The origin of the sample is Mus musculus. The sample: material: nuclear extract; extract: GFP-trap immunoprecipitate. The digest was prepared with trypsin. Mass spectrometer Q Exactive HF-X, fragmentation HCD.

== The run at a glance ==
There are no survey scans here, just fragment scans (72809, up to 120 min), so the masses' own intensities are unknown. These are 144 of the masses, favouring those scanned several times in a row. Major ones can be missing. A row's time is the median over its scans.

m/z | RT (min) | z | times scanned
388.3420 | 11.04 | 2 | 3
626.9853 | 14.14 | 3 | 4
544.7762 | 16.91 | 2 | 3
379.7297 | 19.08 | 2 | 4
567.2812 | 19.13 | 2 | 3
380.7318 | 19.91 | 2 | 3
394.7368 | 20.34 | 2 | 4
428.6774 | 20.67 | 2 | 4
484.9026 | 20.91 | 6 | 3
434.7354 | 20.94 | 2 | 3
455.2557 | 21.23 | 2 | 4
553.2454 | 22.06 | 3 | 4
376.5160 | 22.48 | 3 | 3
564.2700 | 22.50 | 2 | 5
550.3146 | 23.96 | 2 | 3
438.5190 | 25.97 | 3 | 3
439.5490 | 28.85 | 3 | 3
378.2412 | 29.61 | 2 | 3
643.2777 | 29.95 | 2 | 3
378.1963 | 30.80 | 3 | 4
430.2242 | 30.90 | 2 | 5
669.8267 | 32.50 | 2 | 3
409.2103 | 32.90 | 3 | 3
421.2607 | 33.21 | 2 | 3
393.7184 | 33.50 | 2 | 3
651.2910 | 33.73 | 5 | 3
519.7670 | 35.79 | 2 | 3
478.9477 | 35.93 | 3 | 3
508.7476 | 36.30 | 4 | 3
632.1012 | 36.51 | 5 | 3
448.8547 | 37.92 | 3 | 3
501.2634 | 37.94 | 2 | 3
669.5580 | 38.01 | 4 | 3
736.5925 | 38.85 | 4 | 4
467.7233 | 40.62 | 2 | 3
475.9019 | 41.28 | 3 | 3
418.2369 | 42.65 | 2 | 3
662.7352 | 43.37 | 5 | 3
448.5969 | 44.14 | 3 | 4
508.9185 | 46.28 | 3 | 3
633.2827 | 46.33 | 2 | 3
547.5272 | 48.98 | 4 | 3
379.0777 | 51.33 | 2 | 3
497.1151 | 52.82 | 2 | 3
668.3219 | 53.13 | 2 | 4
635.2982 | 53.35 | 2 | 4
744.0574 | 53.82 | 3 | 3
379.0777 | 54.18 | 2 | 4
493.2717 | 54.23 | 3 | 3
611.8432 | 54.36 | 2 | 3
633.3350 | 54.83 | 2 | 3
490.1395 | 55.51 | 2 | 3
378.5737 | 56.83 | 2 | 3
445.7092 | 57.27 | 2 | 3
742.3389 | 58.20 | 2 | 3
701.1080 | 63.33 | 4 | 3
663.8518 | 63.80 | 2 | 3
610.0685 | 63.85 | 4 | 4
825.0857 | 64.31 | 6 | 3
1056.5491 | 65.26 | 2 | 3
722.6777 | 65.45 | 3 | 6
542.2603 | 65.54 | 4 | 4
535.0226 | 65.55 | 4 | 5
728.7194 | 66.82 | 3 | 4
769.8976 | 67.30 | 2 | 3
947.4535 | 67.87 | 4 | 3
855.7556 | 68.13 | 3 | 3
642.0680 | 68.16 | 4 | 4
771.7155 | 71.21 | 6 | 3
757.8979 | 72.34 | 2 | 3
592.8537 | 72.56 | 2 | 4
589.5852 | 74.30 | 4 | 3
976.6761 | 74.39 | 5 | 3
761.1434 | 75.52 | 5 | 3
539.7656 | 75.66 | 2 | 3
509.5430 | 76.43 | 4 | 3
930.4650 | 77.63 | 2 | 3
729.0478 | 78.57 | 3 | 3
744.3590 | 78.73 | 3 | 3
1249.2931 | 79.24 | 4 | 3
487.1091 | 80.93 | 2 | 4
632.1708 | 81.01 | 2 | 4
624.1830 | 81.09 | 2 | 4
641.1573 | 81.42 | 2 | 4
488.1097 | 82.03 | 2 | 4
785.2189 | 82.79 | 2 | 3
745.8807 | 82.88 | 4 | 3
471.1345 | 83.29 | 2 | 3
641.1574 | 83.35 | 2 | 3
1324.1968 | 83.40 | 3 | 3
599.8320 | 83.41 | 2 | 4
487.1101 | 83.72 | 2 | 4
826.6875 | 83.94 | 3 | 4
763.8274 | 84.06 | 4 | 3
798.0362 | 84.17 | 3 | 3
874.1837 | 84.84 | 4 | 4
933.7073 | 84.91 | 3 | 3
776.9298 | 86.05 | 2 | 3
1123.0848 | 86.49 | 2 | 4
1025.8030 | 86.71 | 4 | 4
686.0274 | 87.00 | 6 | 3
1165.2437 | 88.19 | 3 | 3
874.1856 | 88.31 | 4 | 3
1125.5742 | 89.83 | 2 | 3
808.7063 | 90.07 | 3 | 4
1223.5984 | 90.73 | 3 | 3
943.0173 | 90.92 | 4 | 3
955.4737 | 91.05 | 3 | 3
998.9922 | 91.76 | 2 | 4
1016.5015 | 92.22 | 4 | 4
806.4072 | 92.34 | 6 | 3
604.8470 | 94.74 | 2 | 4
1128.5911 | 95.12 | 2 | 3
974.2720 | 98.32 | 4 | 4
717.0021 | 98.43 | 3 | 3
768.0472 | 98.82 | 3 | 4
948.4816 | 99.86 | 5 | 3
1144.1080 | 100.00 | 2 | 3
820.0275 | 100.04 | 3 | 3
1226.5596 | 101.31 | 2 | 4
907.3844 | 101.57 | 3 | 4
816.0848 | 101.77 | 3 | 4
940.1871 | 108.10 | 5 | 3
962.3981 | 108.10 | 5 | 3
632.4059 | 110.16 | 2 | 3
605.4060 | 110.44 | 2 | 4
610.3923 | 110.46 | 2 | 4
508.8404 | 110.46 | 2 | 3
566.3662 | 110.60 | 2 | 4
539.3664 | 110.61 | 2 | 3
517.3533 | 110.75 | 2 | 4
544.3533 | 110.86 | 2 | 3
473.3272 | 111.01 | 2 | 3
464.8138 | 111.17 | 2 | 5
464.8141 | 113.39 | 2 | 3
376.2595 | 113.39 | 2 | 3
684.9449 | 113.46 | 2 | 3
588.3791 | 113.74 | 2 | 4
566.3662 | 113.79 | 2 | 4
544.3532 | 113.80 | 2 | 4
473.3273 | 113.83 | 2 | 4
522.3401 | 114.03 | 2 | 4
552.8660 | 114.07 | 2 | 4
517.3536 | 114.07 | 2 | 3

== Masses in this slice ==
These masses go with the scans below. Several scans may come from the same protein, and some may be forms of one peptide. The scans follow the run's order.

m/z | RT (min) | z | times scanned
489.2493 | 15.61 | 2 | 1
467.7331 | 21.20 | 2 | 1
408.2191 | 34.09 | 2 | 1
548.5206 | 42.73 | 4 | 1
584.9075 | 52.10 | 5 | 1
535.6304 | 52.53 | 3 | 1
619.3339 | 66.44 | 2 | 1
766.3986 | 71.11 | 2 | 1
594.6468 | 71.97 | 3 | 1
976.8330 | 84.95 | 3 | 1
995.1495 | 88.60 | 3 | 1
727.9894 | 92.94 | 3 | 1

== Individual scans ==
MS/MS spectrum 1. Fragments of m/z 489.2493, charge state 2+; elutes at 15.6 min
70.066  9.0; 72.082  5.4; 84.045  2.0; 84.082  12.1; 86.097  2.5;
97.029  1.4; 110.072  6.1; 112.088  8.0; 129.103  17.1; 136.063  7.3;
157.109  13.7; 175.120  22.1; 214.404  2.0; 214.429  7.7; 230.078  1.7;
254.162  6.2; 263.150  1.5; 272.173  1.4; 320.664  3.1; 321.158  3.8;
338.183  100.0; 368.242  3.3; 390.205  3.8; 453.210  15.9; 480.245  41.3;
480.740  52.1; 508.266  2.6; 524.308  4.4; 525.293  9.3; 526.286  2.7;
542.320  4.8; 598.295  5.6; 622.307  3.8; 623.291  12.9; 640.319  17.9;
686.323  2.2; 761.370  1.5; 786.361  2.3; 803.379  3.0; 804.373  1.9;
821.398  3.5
Leading candidate: RPRDDYR 99%
Protein: Serine/arginine-rich splicing factor 3 (Srsf3, P84104)
Peak labels:
338.183	y2
480.740	p-NH3++
480.245	p-H2O++
175.120	y1
640.319	b5
453.210	y3
157.109	y1-H2O
623.291	b5-NH3
525.293	b4
70.066	Imm-P
112.088	Imm-R-NH3
254.162	b2
321.158	y2-NH3
622.307	b5-H2O
821.398	y6
320.664	b5++
803.379	b6
508.266	b4-NH3
786.361	b6-NH3
804.373	y6-NH3
263.150	b4++

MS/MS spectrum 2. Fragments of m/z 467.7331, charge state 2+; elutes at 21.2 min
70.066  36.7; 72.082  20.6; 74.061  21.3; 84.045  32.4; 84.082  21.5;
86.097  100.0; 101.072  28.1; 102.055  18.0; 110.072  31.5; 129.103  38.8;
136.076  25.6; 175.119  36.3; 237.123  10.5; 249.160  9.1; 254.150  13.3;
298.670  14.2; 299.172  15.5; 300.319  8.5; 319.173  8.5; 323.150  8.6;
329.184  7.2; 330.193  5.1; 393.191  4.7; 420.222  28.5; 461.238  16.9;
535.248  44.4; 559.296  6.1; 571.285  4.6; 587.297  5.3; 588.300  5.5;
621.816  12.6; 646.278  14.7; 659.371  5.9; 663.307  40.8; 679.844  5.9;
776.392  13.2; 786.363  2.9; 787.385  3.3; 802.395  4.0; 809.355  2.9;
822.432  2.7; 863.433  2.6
Leading candidate: ASLQDTGSR 99%
Protein: Zinc finger and SCAN domain-containing protein 21 (Zscan21, Q07231)
Peak labels:
86.097	Imm-L/I
535.248	y5
663.307	y6
175.119	y1
84.045	Imm-Q-NH3
420.222	y4
101.072	Imm-Q
74.061	Imm-T
646.278	y6-NH3
254.150	b3-H2O
776.392	y7
323.150	y6-H2O++
319.173	y3
329.184	int SLQ

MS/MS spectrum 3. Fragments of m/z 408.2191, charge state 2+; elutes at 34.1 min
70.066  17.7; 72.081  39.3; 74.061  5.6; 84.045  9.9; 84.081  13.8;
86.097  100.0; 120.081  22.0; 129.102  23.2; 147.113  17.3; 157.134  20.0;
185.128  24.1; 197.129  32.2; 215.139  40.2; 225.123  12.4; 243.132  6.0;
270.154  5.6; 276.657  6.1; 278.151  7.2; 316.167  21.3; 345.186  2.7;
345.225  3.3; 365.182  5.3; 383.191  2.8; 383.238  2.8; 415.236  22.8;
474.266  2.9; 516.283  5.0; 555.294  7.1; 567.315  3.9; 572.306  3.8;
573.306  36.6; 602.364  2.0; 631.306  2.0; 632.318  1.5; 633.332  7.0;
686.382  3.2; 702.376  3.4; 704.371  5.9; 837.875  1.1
Leading candidate: ELGTVMR[Label:13C(6)15N(4)] 99%
Protein: Calmodulin-1 (Calm1, P0DP26) (or a close relative)
Peak labels:
86.097	Imm-L/I
215.139	a2
72.081	Imm-V
573.306	y5
185.128	y1
415.236	y3
316.167	y2
225.123	b2-H2O
84.045	Imm-E-H2O
278.151	y5-H2O++
555.294	y5-H2O
243.132	b2
74.061	Imm-T
516.283	y4
686.382	y6
383.191	b4-H2O
631.306	b6

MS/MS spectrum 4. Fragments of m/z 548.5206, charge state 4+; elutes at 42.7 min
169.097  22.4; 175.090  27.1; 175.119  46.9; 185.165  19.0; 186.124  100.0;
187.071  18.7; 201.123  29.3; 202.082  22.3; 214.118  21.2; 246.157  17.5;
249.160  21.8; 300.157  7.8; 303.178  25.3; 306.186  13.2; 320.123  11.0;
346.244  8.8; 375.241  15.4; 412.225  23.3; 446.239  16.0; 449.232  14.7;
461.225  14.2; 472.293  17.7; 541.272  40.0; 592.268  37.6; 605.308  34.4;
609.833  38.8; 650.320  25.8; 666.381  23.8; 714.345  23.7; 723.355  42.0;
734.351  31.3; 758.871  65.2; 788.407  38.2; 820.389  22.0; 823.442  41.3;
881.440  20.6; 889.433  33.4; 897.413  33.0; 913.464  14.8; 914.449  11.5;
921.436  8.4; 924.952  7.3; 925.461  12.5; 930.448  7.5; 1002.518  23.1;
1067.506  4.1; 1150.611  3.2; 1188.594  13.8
Leading candidate: NVESGEDELTSRLDHYKAK 90%
Protein: Serine/threonine-protein phosphatase PGAM5, mitochondrial (Pgam5, Q8BX10)
Peak labels:
186.124	a2
609.833	y10++
788.407	y13++
201.123	y2-NH3
214.118	b2
881.440	y15++
925.461	y16++ isotope
346.244	y3
924.952	y16++

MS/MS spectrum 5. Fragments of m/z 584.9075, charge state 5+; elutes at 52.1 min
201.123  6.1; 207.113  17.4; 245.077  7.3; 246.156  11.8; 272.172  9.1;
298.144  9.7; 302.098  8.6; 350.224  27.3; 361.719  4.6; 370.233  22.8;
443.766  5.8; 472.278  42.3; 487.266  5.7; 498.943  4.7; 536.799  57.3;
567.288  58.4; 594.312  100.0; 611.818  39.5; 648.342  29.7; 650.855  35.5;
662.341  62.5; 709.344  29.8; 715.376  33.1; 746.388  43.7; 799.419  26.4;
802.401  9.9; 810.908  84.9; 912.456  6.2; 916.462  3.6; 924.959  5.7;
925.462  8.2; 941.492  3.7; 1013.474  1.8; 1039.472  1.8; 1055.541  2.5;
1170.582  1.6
Leading candidate: NVRDEAGRPVQTPAEIDEGFPLTRPR 90%
Protein: LOC72520 protein (LOC72520, Q811J2)
Peak labels:
594.312	y10++
810.908	b15++
662.341	b12++
536.799	y9++
746.388	b14++
472.278	y8++
611.818	b11++
650.855	y11++
715.376	y12++
799.419	y14++
370.233	y6++
802.401	b15-NH3++
272.172	y2
302.098	int DEG
925.462	b17++ isotope
245.077	int DE
443.766	y7++
924.959	b17++
361.719	y6-NH3++
1170.582	y10-NH3

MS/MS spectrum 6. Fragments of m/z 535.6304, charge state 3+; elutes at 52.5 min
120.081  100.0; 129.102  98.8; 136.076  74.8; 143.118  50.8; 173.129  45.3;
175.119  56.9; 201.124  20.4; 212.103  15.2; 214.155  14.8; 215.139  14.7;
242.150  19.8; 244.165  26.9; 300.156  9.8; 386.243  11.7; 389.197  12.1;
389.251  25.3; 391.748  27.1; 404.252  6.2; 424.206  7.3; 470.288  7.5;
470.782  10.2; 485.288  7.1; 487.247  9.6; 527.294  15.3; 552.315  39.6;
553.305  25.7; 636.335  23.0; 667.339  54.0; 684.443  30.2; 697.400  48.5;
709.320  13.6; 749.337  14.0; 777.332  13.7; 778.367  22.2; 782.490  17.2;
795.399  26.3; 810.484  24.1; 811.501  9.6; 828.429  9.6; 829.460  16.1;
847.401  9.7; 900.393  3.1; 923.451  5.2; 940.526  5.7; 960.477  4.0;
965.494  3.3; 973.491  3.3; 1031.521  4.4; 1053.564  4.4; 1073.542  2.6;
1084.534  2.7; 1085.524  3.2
Leading candidate: LQRIEGLQDYTIR 99%
Protein: LOC72520 protein (LOC72520, Q811J2)
Peak labels:
136.076	Imm-Y
175.119	y1
667.339	y5
697.400	b6
552.315	y4
795.399	y6
389.251	y3
810.484	b7
778.367	y6-NH3
242.150	b2
782.490	a7
527.294	int QRIE
214.155	a2
389.197	y6-H2O++
300.156	int IEG
1053.564	b9

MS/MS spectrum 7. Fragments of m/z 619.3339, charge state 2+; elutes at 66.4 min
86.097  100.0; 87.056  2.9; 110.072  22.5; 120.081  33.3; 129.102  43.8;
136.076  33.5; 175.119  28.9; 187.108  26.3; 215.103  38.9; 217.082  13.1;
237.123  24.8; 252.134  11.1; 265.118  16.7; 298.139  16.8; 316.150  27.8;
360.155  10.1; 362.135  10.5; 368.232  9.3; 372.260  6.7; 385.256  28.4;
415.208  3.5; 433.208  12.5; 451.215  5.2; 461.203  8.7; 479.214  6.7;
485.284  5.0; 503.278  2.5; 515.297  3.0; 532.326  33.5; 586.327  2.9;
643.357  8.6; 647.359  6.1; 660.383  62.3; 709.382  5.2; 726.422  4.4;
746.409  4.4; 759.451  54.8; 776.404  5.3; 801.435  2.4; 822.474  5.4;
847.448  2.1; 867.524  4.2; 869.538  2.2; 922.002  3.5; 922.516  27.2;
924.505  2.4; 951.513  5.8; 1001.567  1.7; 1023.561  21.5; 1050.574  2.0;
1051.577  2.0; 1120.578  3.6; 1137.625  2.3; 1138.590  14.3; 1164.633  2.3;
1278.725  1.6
Leading candidate: VDTYVQFPLR 99%
Protein: Ubiquitin carboxyl-terminal hydrolase 3 (Usp3, Q91W36)
Peak labels:
86.097	Imm-L/I
660.383	y5
759.451	y6
215.103	b2
136.076	Imm-Y
532.326	y4
120.081	Imm-F
175.119	y1
385.256	y3
316.150	b3
922.516	y7
187.108	a2
237.123	int TY-CO
1023.561	y8
298.139	b3-H2O
265.118	int TY
1138.590	y9
217.082	int DT
368.232	y3-NH3
461.203	b4-H2O
643.357	y5-NH3
479.214	b4
451.215	a4
1120.578	y9-H2O
515.297	y4-NH3
503.278	y8-H2O++

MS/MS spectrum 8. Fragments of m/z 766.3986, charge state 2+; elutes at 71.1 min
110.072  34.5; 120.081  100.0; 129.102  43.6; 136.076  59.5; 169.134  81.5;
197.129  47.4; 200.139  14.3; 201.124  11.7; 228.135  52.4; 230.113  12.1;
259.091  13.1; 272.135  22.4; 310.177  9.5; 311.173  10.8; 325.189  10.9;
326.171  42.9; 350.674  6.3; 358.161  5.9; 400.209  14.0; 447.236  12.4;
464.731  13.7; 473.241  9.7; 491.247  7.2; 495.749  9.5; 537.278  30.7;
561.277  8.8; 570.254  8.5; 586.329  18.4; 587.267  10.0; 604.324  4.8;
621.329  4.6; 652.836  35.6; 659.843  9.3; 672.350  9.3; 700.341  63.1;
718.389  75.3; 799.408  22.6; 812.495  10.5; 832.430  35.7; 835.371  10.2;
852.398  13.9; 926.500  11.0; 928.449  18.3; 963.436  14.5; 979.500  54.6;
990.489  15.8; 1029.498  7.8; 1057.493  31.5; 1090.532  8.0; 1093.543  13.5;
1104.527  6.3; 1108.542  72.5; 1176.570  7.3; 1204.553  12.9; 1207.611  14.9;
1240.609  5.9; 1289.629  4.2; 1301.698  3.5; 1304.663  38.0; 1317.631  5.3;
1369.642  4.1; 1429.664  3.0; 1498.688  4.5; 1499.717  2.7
Leading candidate: INPVEFNPEFVAR 99%
Protein: Multifunctional methyltransferase subunit TRM112-like protein (Trmt112, Q9DCG9)
Peak labels:
120.081	Imm-F
718.389	y6
1108.542	y9
979.500	y8
228.135	b2
326.171	int PVE
1304.663	y11
832.430	y7
652.836	y11++
1207.611	y10
200.139	a2
325.189	b3
311.173	int NPV
473.241	int PVEF
1090.532	y9-H2O
Likely interfering peptide: RDPPAYVEEFLQQYNHYK, charge 3, m/z 766.37; its peaks: b2 272.135, y2 310.177, y3 447.236, b5 537.278, y4 561.277, b6 700.341, b7 799.408, y6 852.398, b8 928.449, b9 1057.493, y8 1093.543, y9 1240.609, y11 1498.688

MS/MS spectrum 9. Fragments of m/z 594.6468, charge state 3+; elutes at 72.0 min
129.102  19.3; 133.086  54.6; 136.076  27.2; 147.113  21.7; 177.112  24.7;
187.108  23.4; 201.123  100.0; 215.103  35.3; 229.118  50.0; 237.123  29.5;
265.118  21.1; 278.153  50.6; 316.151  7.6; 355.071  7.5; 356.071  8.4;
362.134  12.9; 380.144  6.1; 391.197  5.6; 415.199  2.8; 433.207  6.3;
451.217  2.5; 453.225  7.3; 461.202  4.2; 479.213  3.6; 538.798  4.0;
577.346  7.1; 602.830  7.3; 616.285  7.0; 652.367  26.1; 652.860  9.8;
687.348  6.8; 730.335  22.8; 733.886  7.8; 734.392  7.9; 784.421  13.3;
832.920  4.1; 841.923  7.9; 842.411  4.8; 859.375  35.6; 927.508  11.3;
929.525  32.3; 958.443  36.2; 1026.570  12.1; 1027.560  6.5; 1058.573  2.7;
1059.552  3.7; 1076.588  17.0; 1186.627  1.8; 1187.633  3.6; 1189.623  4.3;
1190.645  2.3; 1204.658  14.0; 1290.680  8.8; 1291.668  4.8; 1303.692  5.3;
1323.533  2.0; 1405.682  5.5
Against scan 7, this peptide measures about 544.27 Da heavier. The peaks in common include scan 7's b2, b3 and b4. Moved by the same mass: scan 7's y3 to 929.525 (y8 here), y4 to 1076.588 (y9 here), y5 to 1204.658 (y10 here).
Leading candidate: VDTYVQFPLRGLDMK 99%
Protein: Ubiquitin carboxyl-terminal hydrolase 3 (Usp3, Q91W36)
Peak labels:
278.153	y2
215.103	b2
929.525	y8
136.076	Imm-Y
652.367	y11++
187.108	a2
147.113	y1
129.102	y1-H2O
1076.588	y9
1204.658	y10
784.421	y13++
362.134	int DTY-H2O
841.923	y14++
734.392	y12++ isotope
733.886	y12++
316.151	b3
602.830	y10++
380.144	int DTY
391.197	int YVQ
461.202	b4-H2O
832.920	y14-H2O++
538.798	y9++
1059.552	y9-NH3
479.213	b4
1187.633	y10-NH3
1058.573	y9-H2O
451.217	a4
1186.627	y10-H2O

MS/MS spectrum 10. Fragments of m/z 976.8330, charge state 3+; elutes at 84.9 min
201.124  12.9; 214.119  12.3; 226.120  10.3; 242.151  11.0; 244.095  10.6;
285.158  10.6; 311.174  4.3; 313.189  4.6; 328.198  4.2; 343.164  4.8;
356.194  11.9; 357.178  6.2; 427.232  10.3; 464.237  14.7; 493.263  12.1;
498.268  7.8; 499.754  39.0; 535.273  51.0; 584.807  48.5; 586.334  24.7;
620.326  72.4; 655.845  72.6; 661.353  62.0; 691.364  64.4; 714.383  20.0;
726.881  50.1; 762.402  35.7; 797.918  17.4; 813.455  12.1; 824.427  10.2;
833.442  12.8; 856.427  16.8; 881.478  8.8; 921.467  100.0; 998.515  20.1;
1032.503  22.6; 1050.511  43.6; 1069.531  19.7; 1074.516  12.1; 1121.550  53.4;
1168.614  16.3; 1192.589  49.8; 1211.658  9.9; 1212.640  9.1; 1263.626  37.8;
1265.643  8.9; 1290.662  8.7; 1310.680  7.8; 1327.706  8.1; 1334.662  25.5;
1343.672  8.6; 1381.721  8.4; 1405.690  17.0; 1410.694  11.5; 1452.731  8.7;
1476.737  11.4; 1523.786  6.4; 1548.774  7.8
Leading candidate: AGSREAAAAAAAAVAAAAAAAAAAEPYPASGTTK 99%
Protein: RNA demethylase ALKBH5 (Alkbh5, Q3TSG4)
Peak labels:
921.467	y9
655.845	b16++
620.326	b15++
691.364	b17++
661.353	y7
1121.550	y11
535.273	b13++
726.881	b18++
1192.589	y12
584.807	b14++
1050.511	y10
499.754	b12++
1263.626	y13
762.402	b19++
1334.662	y14
1032.503	y10-H2O
1069.531	b13
797.918	b20++
1405.690	y15
856.427	b10
1168.614	b14
464.237	b11++
833.442	b21++
214.119	int AAA
493.263	y5
1476.737	y16
242.151	int AAV
285.158	int AAAA
1381.721	b17
1310.680	b16
1523.786	b19
343.164	int EAAA
313.189	int AAAV

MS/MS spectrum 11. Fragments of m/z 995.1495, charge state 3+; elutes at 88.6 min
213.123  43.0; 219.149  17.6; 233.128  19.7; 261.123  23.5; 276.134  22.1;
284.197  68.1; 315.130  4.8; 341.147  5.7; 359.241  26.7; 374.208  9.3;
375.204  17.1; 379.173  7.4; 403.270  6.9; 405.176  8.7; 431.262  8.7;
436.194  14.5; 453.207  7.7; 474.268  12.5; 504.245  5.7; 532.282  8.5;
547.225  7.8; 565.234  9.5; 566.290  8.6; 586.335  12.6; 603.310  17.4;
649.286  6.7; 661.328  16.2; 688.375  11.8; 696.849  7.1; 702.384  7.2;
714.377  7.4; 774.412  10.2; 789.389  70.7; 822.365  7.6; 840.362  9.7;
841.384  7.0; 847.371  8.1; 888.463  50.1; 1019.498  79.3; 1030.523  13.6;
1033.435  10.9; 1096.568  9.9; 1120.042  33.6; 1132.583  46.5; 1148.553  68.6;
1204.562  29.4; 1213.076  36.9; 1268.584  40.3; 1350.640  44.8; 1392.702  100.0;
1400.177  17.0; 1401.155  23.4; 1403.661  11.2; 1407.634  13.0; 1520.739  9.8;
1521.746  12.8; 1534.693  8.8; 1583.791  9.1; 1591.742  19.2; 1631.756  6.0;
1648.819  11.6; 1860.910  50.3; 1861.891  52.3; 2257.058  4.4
Leading candidate: AIVFQEGPGSHPDQQPYIMVWEDLAR 99%
Protein: LOC72520 protein (LOC72520, Q811J2)
Peak labels:
1392.702	y11
1019.498	y8
789.389	y6
1148.553	y20++
284.197	b3
1860.910	y15
888.463	y7
1132.583	y9
1350.640	y23++
1268.584	y22-NH3++
1213.076	y21++
1120.042	y19++
1204.562	y21-NH3++
359.241	y3
261.123	int PY
276.134	int FQ
233.128	int PY-CO
1591.742	b15
603.310	y5
375.204	int VFQ
1400.177	y24++
1521.746	y12 isotope
474.268	y4
688.375	b6
1648.819	y13
1520.739	y12
374.208	int PYI
431.262	b4
405.176	int FQE
379.173	int PGSH
696.849	y11++
403.270	a4
1631.756	y13-NH3
504.245	int VFQE
341.147	int PDQ
315.130	int QEG

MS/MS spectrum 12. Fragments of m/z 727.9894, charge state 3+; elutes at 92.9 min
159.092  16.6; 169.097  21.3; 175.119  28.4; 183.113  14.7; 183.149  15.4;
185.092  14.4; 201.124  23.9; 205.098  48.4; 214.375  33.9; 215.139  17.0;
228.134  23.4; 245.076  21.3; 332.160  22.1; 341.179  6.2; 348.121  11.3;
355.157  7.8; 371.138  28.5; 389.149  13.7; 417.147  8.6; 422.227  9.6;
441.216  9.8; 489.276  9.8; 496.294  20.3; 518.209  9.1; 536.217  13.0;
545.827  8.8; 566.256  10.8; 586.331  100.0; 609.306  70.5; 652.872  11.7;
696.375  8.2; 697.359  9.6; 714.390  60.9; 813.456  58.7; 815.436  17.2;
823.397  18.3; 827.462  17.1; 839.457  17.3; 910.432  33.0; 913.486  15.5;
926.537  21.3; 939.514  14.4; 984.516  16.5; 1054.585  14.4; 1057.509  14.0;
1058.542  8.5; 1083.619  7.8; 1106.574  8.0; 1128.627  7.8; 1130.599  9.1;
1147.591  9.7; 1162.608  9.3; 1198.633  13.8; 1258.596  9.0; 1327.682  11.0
Leading candidate: EMQFITMDEFSDVPAYMK 90%
Protein: SKA complex subunit 1 (Ska1, Q9CPV1)
Peak labels:
609.306	y5
910.432	y8
371.138	b3-H2O
823.397	y7
1057.509	y9
389.149	b3
536.217	b4
441.216	y3
518.209	b4-H2O

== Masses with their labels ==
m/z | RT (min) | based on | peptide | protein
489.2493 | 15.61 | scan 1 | RPRDDYR | Srsf3
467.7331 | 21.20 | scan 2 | ASLQDTGSR | Zscan21
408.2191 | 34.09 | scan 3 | ELGTVMR[Label:13C(6)15N(4)] | Calm1 (or a close relative)
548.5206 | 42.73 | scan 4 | NVESGEDELTSRLDHYKAK | Pgam5
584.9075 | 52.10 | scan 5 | NVRDEAGRPVQTPAEIDEGFPLTRPR | LOC72520 protein (Q811J2)
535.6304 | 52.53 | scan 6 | LQRIEGLQDYTIR | LOC72520 protein (Q811J2)
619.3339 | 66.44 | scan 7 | VDTYVQFPLR | Usp3
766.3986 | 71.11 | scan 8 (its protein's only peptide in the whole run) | INPVEFNPEFVAR | Trmt112 (rests on one peptide)
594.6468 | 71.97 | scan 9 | VDTYVQFPLRGLDMK | Usp3
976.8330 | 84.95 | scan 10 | AGSREAAAAAAAAVAAAAAAAAAAEPYPASGTTK | Alkbh5
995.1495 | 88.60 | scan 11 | AIVFQEGPGSHPDQQPYIMVWEDLAR | LOC72520 protein (Q811J2)
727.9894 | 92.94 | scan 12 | EMQFITMDEFSDVPAYMK | Ska1

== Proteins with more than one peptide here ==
- Scans 5, 6 and 11: 3 peptides of LOC72520 protein (LOC72520, Q811J2). These scans cover residues 115-140, 341-366 and 457-469 of its 496 residues.
- Scans 7 and 9: 2 peptides of Ubiquitin carboxyl-terminal hydrolase 3 (Usp3, Q91W36). These scans cover residues 424-438 of its 520 residues.